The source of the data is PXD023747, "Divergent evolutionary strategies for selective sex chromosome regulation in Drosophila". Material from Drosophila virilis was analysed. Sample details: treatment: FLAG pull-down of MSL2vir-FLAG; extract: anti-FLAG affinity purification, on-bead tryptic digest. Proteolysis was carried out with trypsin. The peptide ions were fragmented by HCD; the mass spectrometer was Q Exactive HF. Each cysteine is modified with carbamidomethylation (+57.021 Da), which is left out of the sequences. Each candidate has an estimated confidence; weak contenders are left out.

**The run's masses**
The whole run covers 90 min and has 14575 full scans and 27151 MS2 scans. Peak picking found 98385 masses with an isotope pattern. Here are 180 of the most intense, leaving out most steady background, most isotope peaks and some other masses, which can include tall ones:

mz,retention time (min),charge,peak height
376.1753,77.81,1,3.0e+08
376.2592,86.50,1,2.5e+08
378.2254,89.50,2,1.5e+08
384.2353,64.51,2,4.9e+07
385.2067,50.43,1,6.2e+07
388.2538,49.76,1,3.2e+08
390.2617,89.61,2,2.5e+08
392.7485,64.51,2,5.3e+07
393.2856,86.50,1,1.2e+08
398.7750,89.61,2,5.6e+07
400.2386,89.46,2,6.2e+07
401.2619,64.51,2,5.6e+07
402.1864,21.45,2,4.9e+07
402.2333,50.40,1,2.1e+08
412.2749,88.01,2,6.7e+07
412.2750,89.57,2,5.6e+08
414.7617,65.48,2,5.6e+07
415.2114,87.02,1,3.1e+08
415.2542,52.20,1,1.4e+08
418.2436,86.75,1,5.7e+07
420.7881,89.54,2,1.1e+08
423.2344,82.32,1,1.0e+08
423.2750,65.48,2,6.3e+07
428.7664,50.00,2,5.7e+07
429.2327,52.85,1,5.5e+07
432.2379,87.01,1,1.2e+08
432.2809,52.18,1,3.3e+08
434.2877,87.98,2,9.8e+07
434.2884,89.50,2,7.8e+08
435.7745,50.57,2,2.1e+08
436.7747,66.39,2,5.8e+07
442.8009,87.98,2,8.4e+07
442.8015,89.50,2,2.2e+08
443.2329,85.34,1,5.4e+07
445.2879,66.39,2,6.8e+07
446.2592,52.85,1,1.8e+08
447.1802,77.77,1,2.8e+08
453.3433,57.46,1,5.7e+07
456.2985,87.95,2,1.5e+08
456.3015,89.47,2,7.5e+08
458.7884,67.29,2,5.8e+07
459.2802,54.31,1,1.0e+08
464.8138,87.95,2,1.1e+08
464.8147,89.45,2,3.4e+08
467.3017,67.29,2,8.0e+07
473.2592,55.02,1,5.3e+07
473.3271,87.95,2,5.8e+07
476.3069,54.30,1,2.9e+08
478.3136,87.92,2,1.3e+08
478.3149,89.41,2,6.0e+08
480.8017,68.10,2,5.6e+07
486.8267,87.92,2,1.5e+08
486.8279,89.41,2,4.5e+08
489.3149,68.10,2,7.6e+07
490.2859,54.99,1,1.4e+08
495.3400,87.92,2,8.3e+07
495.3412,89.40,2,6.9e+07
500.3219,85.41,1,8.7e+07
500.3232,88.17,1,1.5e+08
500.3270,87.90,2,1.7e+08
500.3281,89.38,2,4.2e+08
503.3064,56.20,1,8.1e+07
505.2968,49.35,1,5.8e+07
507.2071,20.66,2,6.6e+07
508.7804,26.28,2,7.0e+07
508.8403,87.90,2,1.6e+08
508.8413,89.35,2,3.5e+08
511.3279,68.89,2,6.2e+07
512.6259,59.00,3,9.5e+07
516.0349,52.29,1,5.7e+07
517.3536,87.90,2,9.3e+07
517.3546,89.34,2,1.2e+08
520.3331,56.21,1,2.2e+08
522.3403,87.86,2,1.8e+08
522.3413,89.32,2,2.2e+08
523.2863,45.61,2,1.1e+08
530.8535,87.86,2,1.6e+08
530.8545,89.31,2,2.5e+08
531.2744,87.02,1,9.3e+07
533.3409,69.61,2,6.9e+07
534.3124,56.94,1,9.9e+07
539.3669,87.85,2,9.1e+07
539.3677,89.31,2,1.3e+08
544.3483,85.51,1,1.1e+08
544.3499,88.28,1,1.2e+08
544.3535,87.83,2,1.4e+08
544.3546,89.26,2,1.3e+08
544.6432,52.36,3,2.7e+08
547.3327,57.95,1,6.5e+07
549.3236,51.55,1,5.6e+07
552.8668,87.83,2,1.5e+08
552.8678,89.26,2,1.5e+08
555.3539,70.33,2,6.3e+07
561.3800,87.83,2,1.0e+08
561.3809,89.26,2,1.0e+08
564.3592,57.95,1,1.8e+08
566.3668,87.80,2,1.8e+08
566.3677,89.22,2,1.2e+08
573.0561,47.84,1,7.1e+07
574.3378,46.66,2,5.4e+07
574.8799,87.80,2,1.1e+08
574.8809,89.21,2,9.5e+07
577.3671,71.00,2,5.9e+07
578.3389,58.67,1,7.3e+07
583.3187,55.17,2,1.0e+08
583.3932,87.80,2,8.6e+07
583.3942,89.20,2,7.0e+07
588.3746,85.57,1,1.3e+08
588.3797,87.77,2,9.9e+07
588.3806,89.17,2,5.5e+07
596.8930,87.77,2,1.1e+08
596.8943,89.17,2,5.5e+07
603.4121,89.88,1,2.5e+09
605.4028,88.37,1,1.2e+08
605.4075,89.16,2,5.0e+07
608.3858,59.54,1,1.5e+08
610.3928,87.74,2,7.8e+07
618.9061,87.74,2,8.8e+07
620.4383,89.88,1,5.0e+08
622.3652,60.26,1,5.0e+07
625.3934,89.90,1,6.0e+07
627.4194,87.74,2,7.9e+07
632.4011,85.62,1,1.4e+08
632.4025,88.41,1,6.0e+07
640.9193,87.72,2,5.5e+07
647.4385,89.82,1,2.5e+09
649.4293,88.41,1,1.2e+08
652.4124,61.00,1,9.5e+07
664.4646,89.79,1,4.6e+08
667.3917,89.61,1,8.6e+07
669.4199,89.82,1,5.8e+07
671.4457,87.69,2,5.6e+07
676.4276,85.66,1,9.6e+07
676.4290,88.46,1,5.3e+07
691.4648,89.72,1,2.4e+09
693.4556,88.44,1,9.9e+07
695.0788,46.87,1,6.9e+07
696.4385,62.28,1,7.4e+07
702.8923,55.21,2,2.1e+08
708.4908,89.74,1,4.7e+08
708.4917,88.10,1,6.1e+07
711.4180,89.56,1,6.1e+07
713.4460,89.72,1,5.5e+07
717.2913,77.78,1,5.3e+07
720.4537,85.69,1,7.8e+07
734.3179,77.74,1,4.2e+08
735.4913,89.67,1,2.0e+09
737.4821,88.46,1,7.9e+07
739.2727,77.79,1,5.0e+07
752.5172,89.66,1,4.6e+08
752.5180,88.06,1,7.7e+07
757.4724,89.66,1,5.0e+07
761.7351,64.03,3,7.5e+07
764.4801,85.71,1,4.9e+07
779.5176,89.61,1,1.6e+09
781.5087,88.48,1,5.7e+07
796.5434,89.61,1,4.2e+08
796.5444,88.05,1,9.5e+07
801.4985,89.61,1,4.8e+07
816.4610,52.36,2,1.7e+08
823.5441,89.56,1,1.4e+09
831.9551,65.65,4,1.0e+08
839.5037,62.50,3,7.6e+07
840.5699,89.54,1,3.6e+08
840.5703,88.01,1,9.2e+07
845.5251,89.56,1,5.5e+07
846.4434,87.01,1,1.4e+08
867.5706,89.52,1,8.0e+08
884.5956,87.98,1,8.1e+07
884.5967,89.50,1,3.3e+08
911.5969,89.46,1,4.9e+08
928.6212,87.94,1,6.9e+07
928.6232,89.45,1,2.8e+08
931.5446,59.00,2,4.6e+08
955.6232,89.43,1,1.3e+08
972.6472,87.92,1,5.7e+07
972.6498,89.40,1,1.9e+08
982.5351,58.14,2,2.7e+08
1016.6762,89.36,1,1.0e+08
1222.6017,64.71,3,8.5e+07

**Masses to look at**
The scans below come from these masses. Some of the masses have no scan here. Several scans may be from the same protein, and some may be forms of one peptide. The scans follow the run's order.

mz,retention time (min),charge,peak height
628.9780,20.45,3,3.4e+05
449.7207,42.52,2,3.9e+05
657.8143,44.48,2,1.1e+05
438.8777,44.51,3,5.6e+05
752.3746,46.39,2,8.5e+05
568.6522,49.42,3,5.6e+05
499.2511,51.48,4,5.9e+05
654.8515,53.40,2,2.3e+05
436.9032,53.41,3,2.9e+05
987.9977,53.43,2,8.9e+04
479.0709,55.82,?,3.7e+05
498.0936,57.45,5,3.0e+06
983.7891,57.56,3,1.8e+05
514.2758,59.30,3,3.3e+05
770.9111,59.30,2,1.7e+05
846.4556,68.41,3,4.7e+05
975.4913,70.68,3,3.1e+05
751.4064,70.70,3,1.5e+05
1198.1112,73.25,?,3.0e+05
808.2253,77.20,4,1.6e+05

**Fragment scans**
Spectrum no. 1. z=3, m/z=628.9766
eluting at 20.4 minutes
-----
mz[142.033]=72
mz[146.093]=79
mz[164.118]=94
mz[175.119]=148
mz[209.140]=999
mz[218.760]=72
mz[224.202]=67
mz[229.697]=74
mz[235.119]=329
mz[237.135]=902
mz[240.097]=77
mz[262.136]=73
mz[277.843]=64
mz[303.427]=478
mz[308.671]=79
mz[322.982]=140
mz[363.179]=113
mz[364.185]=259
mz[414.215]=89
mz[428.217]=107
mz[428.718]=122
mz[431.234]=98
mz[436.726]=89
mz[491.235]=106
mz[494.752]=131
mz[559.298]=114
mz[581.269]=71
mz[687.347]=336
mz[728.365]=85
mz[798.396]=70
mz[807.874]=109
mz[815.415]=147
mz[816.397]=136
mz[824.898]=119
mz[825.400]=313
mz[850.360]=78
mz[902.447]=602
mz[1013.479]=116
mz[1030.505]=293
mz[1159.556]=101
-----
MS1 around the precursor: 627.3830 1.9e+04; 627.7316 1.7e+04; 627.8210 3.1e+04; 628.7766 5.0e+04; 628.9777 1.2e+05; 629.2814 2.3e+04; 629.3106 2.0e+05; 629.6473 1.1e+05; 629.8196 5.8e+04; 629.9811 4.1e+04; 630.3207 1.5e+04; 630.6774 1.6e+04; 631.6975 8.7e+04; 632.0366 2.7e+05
Peak labels: 175.119 (y1); 431.234 (y3); 559.298 (y4); 687.347 (y5); 815.415 (y6); 902.447 (y7); 1030.505 (y8); 824.898 (y13²⁺); 237.135 (b2); 364.185 (b6²⁺); 428.217 (b7²⁺); 414.215 (y3-NH3); 798.396 (y6-NH3); 1013.479 (y8-NH3); 816.397 (y13-NH3²⁺); 209.140 (a2); 235.119 (internal PH); 363.179 (internal PHQ); 491.235 (internal PHQQ)
Rank 1: HVPHQQQQSQQQQQR
Conf.: firm
Protein: Uncharacterized protein, isoform A (Dvir\GJ22725, B4LVK7)

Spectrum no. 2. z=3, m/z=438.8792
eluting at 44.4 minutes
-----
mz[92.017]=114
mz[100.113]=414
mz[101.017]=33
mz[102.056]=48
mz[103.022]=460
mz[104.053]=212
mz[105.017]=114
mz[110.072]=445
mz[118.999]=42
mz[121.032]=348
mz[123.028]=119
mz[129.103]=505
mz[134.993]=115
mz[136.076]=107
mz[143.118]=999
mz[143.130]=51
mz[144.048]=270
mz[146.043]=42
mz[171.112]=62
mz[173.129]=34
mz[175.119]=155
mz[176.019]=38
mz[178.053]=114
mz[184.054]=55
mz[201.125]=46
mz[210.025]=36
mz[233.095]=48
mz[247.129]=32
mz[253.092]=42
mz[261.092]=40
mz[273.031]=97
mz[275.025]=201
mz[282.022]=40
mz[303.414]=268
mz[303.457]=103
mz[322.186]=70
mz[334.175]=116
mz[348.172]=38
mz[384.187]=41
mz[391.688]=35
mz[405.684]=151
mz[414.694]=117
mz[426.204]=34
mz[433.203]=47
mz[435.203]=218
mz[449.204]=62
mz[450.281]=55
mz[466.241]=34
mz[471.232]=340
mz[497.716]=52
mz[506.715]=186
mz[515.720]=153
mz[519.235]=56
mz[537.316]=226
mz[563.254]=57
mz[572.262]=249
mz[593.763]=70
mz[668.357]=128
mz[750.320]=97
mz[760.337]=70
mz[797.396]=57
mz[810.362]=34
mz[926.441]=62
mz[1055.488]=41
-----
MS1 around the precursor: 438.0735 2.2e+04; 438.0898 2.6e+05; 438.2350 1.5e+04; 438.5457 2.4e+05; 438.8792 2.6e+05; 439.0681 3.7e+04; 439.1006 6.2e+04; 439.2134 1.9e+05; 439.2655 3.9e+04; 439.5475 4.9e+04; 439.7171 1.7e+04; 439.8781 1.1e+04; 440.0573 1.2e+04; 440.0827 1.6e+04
Peak labels: 175.119 (y1); 322.186 (y2); 450.281 (y3); 668.357 (y5); 797.396 (y6); 926.441 (y7); 1055.488 (y8); 593.763 (y9²⁺); 519.235 (y8-H2O²⁺); 433.203 (precursor-NH3³⁺); 102.056 (imm(E)); 104.053 (imm(M))
Rank 1: KMEEEM[Oxidation]AKFR
Conf.: good
Protein: Uncharacterized protein, isoform A (Dvir\GJ15970, B4MAS6)

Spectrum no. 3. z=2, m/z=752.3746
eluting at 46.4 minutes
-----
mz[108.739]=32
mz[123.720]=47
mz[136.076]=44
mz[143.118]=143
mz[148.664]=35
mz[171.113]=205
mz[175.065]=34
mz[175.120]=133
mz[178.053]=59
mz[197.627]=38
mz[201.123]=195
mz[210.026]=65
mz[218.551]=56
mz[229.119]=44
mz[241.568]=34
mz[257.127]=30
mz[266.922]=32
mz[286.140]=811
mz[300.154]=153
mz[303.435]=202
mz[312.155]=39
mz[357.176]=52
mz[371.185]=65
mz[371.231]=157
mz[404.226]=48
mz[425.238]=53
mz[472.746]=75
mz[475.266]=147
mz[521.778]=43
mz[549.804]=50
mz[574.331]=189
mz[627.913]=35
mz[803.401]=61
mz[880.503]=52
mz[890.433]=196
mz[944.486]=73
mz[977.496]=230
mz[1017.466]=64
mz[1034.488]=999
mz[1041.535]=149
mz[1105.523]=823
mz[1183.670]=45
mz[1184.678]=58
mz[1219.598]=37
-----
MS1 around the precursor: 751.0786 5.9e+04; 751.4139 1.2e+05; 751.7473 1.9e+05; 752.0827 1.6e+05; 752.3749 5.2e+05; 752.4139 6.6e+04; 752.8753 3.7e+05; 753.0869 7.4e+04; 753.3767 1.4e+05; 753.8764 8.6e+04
Peak labels: 175.120 (y1); 404.226 (y3); 475.266 (y4); 574.331 (y5); 803.401 (y7); 890.433 (y8); 1034.488 (y10); 1105.523 (y11); 171.113 (b2); 286.140 (b3); 1017.466 (y10-NH3); 143.118 (a2); 201.123 (internal DI-CO); 229.119 (internal DI); 300.154 (internal ADI); 357.176 (internal DIAG)
Rank 1: VADIAGSSNDVATQR
Conf.: firm
Protein: RNA helicase (Dvir\GJ15568, B4MB01)

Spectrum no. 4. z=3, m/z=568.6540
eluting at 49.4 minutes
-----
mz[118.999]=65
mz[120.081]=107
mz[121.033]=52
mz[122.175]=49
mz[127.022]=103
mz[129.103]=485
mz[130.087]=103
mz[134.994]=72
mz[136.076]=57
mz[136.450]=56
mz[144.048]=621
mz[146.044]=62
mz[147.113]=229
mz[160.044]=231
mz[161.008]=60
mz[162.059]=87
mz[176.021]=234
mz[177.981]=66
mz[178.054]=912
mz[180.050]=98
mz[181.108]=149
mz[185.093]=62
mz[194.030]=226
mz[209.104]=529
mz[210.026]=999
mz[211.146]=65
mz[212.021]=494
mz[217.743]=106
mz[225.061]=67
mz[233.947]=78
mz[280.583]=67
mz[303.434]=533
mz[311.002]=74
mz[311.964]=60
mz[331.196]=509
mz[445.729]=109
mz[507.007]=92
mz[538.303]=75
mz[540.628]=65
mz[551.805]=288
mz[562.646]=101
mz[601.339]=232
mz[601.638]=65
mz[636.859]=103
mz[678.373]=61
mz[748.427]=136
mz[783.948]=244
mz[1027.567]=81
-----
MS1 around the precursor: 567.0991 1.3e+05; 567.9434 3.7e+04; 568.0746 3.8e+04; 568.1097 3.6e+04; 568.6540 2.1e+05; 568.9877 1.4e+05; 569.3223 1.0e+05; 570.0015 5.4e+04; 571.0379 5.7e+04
Peak labels: 147.113 (y1); 331.196 (y3); 748.427 (y14²⁺); 783.948 (y15²⁺); 209.104 (b2); 678.373 (b6); 445.729 (b8²⁺); 551.805 (b10²⁺); 601.339 (b11²⁺); 636.859 (b12²⁺); 129.103 (y1-H2O); 130.087 (y1-NH3); 181.108 (a2); 562.646 (precursor-H2O³⁺)
Rank 1: HALAERPDIVVATPSK
Conf.: firm
Protein: RNA helicase (Dvir\GJ15568, B4MB01)

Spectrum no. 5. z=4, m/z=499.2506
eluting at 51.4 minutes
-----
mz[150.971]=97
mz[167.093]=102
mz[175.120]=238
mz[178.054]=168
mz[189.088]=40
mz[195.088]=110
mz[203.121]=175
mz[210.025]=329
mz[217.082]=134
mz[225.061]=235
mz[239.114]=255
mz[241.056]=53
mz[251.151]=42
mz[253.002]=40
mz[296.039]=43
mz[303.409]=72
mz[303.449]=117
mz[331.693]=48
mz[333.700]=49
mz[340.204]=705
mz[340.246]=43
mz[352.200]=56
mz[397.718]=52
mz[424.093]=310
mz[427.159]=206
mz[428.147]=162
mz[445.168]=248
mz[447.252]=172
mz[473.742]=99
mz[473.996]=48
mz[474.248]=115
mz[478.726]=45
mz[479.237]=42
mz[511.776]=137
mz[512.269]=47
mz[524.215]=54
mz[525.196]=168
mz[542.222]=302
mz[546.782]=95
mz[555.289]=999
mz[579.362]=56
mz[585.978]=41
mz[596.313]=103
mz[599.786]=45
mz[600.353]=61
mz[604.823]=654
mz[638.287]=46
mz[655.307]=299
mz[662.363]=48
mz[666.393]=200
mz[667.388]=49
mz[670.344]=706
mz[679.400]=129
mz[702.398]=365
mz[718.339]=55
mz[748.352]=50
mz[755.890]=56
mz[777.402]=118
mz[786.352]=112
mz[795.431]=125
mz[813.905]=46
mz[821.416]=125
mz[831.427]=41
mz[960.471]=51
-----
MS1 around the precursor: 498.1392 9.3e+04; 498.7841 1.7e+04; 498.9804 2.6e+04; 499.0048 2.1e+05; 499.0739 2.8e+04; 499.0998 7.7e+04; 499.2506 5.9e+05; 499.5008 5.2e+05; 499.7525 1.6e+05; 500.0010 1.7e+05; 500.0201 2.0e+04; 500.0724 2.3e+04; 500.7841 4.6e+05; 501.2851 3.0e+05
Peak labels: 175.120 (y1); 679.400 (y5); 340.204 (y5²⁺); 397.718 (y6²⁺); 447.252 (y7²⁺); 511.776 (y8²⁺); 555.289 (y9²⁺); 604.823 (y10²⁺); 670.344 (y11²⁺); 445.168 (b4); 542.222 (b5); 655.307 (b6); 786.352 (b7); 331.693 (y5-NH3²⁺); 777.402 (y6-NH3); 546.782 (y9-NH3²⁺); 596.313 (y10-NH3²⁺); 427.159 (b4-H2O); 428.147 (b4-NH3); 524.215 (b5-H2O); 525.196 (b5-NH3); 638.287 (b6-NH3); 189.088 (internal SE-CO); 217.082 (internal SE)
Rank 1: QSNDPLMVSEVDYGKRR
Conf.: firm
Protein: RNA helicase (Dvir\GJ15568, B4MB01)

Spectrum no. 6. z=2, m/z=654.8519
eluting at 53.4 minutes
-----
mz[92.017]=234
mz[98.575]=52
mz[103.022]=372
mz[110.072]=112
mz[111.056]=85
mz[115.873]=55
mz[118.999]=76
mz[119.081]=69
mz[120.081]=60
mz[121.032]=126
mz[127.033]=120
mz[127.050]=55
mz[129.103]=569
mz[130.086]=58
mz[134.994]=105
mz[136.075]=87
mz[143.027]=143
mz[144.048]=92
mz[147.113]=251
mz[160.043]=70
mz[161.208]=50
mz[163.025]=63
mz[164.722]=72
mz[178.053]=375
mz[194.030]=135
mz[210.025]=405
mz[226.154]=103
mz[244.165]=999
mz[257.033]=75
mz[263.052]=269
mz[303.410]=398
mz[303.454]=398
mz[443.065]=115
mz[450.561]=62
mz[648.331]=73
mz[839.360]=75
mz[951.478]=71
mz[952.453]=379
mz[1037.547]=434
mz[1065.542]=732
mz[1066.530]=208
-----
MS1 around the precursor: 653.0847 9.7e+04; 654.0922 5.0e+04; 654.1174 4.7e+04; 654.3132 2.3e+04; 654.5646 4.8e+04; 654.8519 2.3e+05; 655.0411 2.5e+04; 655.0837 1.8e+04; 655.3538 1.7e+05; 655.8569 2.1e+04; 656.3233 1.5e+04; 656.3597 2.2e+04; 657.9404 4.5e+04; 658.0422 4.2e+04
Peak labels: 147.113 (y1); 244.165 (y2); 839.360 (b6); 952.453 (b7); 1065.542 (b8); 129.103 (y1-H2O); 130.086 (y1-NH3); 226.154 (y2-H2O); 1037.547 (a8); 120.081 (imm(F)); 136.075 (imm(Y))
Rank 1: EYNREFLLPK
Conf.: good
Protein: Uncharacterized protein, isoform A (Dvir\GJ15970, B4MAS6)

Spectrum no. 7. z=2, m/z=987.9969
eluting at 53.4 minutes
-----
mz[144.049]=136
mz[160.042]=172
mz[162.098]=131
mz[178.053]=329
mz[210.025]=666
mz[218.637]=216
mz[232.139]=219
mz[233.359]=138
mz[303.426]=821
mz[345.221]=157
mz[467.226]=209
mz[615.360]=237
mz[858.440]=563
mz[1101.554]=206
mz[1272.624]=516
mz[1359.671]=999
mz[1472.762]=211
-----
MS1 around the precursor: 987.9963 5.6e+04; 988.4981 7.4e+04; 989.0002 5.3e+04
Peak labels: 232.139 (y2); 345.221 (y3); 615.360 (y6); 858.440 (y9); 1101.554 (y12); 1272.624 (y14); 1359.671 (y15); 1472.762 (y16)
Rank 1: SVSASAISGNSGVGADAQAIGR
Conf.: good
Protein: Uncharacterized protein, isoform A (Dvir\GJ22725, B4LVK7)

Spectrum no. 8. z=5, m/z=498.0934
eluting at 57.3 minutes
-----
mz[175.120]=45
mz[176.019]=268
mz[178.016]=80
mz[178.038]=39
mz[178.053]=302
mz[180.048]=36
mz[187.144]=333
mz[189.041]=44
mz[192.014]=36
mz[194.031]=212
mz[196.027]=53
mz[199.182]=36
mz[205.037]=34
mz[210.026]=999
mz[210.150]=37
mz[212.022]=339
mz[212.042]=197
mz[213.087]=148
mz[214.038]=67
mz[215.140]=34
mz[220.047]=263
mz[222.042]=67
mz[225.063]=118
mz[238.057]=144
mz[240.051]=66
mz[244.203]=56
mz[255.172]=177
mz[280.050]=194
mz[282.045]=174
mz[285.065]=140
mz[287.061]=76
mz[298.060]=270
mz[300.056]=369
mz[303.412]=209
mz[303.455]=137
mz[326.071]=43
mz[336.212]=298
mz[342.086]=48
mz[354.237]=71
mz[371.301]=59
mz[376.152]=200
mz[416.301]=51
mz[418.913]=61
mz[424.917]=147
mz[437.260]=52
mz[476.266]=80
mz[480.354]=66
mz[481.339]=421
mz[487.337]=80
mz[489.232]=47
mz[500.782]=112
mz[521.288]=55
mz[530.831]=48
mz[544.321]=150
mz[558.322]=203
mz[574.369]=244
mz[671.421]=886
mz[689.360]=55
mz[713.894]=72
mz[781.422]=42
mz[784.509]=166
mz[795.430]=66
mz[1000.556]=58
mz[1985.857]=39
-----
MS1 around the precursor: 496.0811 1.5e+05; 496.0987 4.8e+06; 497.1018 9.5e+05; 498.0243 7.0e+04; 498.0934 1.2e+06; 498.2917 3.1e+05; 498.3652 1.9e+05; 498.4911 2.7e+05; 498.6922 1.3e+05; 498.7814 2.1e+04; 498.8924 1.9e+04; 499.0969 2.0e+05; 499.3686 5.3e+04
Peak labels: 175.120 (y1); 416.301 (y3); 487.337 (y4); 574.369 (y5); 671.421 (y6); 336.212 (y6²⁺); 784.509 (y7); 530.831 (y9²⁺); 424.917 (y11³⁺); 215.140 (b2); 558.322 (b10²⁺); 713.894 (b13²⁺); 476.266 (b13³⁺); 795.430 (b14²⁺); 1000.556 (b18²⁺); 187.144 (a2); 376.152 (internal PDY)
Rank 1: TIKVQSHLAHVPDYILPSALKR
Conf.: firm
Protein: RNA helicase (Dvir\GJ15568, B4MB01)

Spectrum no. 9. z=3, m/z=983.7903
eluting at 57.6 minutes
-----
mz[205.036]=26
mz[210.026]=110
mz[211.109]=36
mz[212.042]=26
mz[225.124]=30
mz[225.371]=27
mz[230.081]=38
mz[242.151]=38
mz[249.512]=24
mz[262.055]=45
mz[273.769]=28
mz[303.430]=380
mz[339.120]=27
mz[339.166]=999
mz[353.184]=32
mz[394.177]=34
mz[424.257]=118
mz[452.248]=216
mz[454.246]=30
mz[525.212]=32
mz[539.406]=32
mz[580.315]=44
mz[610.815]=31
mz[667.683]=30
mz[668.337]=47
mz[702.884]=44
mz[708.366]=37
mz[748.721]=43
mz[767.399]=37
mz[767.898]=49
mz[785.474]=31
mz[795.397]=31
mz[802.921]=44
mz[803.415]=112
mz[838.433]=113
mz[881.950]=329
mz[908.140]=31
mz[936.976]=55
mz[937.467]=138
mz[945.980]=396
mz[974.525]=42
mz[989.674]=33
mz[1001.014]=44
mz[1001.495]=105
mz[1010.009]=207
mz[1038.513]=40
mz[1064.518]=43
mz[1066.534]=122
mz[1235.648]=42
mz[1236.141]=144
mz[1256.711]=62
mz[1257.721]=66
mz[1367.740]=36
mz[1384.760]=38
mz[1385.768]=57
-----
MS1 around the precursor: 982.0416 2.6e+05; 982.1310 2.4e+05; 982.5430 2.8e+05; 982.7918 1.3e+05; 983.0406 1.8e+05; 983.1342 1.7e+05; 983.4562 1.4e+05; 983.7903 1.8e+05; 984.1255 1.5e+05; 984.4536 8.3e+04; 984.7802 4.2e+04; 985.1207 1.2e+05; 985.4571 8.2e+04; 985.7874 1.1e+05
Peak labels: none
Rank 1: none found

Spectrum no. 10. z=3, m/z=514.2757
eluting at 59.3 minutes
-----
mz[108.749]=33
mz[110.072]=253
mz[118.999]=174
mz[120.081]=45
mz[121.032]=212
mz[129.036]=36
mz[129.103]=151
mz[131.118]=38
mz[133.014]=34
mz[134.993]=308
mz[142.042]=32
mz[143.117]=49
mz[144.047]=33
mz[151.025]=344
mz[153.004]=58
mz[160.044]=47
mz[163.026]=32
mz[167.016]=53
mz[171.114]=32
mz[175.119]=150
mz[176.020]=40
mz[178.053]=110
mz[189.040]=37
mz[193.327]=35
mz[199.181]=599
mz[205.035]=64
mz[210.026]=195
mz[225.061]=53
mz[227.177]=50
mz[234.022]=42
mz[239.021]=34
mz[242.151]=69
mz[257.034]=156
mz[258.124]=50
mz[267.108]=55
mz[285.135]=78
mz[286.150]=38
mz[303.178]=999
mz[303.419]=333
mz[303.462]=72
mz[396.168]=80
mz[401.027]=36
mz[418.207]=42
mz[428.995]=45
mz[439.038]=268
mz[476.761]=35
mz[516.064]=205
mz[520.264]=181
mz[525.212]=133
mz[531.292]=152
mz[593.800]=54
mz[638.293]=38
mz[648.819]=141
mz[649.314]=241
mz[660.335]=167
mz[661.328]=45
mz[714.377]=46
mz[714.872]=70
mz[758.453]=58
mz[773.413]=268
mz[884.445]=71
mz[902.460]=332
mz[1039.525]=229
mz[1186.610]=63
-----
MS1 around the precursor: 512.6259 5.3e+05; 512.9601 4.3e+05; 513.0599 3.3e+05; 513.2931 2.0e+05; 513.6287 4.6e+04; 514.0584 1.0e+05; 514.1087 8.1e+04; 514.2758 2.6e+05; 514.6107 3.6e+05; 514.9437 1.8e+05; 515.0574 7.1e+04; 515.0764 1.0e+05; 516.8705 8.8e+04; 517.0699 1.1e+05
Peak labels: 175.119 (y1); 303.178 (y2); 418.207 (y3); 531.292 (y4); 660.335 (y5); 773.413 (y6); 902.460 (y7); 1039.525 (y8); 520.264 (y8²⁺); 593.800 (y9²⁺); 714.377 (y11²⁺); 227.177 (b2); 286.150 (y2-NH3); 884.445 (y7-H2O); 648.819 (y10-H2O²⁺); 649.314 (y10-NH3²⁺); 199.181 (a2); 242.151 (internal LQ); 267.108 (internal HE); 285.135 (internal FH); 110.072 (imm(H)); 120.081 (imm(F))
Rank 1: LLQFHELELDQR
Conf.: firm
Protein: RNA helicase (Dvir\GJ15568, B4MB01)

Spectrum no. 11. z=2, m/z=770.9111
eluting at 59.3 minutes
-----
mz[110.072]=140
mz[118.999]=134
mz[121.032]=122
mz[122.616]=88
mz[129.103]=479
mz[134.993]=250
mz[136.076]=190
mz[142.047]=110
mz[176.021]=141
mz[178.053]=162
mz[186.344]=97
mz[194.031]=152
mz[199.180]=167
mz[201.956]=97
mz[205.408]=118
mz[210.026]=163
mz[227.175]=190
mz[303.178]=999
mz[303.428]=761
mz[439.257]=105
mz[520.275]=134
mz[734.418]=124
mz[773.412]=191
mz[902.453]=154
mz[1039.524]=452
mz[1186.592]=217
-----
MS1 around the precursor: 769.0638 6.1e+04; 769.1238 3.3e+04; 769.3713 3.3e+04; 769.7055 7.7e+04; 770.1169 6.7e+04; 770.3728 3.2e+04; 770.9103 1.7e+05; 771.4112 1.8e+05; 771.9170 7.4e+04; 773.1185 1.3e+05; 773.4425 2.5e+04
Same neutral mass as scan 10, in a different charge state and at about the same time. Shared peaks include that scan's b2, y2, y6, y7 and y8.
Peak labels: 303.178 (y2); 773.412 (y6); 902.453 (y7); 1039.524 (y8); 1186.592 (y9); 227.175 (b2); 199.180 (a2); 110.072 (imm(H))
Rank 1: LLQFHELELDQR
Conf.: firm
Protein: RNA helicase (Dvir\GJ15568, B4MB01)

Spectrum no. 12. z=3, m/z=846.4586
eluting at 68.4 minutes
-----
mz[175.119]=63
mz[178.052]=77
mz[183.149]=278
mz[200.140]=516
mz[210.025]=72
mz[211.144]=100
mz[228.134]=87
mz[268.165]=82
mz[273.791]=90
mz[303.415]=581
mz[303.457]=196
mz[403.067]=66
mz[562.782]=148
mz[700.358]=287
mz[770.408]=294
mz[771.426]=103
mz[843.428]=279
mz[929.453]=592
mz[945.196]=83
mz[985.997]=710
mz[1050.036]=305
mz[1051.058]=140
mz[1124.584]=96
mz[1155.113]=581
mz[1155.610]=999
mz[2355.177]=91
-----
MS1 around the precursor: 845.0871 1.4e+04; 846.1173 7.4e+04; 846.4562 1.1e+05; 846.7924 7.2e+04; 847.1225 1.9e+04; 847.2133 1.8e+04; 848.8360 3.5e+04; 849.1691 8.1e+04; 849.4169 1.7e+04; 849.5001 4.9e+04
Peak labels: 175.119 (y1); 562.782 (y9²⁺); 843.428 (y14²⁺); 929.453 (y16²⁺); 985.997 (y17²⁺); 1050.036 (y18²⁺); 1155.113 (y20²⁺); 770.408 (y20³⁺); 228.134 (b2); 200.140 (a2); 183.149 (internal IP-CO); 211.144 (internal IP); 1155.610 (y20²⁺ 13C)
Rank 1: NIPIKLGDFSVIDTEFSSIRER isolated at M+1
Conf.: good
Protein: Uncharacterized protein, isoform A (Dvir\GJ15970, B4MAS6)

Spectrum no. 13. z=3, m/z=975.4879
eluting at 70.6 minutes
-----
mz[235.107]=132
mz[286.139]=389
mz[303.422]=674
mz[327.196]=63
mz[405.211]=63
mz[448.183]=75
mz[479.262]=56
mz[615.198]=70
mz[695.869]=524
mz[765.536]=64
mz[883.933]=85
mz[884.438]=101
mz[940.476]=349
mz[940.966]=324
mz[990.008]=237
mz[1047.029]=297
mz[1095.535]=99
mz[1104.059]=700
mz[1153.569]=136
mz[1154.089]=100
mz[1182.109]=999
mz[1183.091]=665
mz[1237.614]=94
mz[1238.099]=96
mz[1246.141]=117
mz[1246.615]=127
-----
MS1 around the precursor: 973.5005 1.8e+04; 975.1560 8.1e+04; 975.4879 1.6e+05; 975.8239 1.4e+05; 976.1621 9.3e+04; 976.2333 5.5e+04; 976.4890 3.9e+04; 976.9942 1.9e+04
Peak labels: 695.869 (y11²⁺); 883.933 (y14²⁺); 940.476 (y15²⁺); 990.008 (y16²⁺); 1047.029 (y17²⁺); 1104.059 (y18²⁺); 1153.569 (y19²⁺); 1182.109 (y20²⁺); 1246.141 (y21²⁺); 286.139 (b3); 1095.535 (y18-NH3²⁺); 1237.614 (y21-NH3²⁺); 448.183 (internal DFQG); 884.438 (y14²⁺ 13C)
Rank 1: GIDFQGVNNVINFDFPRDVTSYIHR isolated at M+1
Conf.: fair
Not ruled out: GIDFQ[Deamidated]GVNNVINFDFPRDVTSYIHR - speculative
The 1 Da shift has two readings: isotope or deamidation.
Protein: RNA helicase (Dvir\GJ15568, B4MB01)

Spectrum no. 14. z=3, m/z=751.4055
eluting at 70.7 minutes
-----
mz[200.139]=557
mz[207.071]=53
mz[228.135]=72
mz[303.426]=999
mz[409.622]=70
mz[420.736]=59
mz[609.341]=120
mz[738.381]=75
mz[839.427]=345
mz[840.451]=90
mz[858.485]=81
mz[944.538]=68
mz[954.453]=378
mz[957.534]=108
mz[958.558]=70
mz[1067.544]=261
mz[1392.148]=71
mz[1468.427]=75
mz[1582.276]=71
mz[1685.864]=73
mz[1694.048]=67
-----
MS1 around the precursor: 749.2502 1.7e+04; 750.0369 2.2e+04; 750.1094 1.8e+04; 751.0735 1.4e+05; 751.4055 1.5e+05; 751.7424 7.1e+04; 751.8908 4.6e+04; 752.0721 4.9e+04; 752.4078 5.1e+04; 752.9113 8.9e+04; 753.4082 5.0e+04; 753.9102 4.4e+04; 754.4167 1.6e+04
Peak labels: 609.341 (y5); 738.381 (y6); 839.427 (y7); 954.453 (y8); 1067.544 (y9); 1685.864 (y15); 228.135 (b2); 200.139 (a2)
Rank 1: NIPIKLGDFSVIDTEFSSIR isolated at M+1
Conf.: good
Protein: Uncharacterized protein, isoform A (Dvir\GJ15970, B4MAS6)

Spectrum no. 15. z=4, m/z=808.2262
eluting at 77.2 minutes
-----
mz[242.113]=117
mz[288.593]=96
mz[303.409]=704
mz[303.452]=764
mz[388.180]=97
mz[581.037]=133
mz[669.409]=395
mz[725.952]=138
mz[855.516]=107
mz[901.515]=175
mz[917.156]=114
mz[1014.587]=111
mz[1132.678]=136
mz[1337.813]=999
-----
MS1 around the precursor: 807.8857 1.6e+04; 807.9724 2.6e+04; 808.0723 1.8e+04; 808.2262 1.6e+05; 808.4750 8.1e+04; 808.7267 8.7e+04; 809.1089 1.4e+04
Peak labels: 901.515 (y8); 1014.587 (y9); 1337.813 (y12); 669.409 (y12²⁺); 725.952 (y13²⁺); 855.516 (y16²⁺); 388.180 (internal QSTA)
Rank 1: AIAQLGWVQPTLIQSTAIPLLLEGKDVVVR isolated at M+1
Conf.: tentative
Protein: RNA helicase (Dvir\GJ15568, B4MB01), if the peptide is right

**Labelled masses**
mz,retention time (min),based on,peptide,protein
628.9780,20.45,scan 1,HVPHQQQQSQQQQQR,"Uncharacterized protein, isoform A (B4LVK7)"
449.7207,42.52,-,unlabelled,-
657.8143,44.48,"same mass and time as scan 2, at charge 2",KMEEEM[Oxidation]AKFR,"Uncharacterized protein, isoform A (B4MAS6)"
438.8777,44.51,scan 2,KMEEEM[Oxidation]AKFR,"Uncharacterized protein, isoform A (B4MAS6)"
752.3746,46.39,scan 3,VADIAGSSNDVATQR,RNA helicase (B4MB01)
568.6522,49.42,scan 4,HALAERPDIVVATPSK,RNA helicase (B4MB01)
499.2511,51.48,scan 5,QSNDPLMVSEVDYGKRR,RNA helicase (B4MB01)
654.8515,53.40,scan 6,EYNREFLLPK,"Uncharacterized protein, isoform A (B4MAS6)"
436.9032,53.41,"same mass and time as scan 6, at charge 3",EYNREFLLPK,"Uncharacterized protein, isoform A (B4MAS6)"
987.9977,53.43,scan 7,SVSASAISGNSGVGADAQAIGR,"Uncharacterized protein, isoform A (B4LVK7)"
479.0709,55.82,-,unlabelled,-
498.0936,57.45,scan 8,TIKVQSHLAHVPDYILPSALKR,RNA helicase (B4MB01)
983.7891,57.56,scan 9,unlabelled,-
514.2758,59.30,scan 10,LLQFHELELDQR,RNA helicase (B4MB01)
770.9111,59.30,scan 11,LLQFHELELDQR,RNA helicase (B4MB01)
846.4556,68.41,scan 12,NIPIKLGDFSVIDTEFSSIRER isolated at M+1,"Uncharacterized protein, isoform A (B4MAS6)"
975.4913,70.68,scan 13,GIDFQGVNNVINFDFPRDVTSYIHR isolated at M+1 (uncertain),RNA helicase (B4MB01)
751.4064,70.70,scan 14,NIPIKLGDFSVIDTEFSSIR isolated at M+1,"Uncharacterized protein, isoform A (B4MAS6)"
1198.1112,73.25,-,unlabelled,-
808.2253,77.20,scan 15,AIAQLGWVQPTLIQSTAIPLLLEGKDVVVR isolated at M+1 (uncertain),"RNA helicase (B4MB01), if the peptide is right"

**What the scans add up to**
- Scans 1 and 7: 2 peptides of Uncharacterized protein, isoform A (Dvir\GJ22725, B4LVK7). These scans cover residues 493-507 and 1538-1559 of its 1712 residues.
- Scans 2, 6, 12 and 14: 4 peptides of Uncharacterized protein, isoform A (Dvir\GJ15970, B4MAS6). These scans cover residues 8-29, 36-45 and 146-155 of its 193 residues.
- Scans 3, 4, 5, 8, 10, 11 and 13: 6 peptides of RNA helicase (Dvir\GJ15568, B4MB01). These scans cover residues 7-18, 114-144, 339-363, 492-513 and 539-555 of its 564 residues. Scan 15 may belong here too.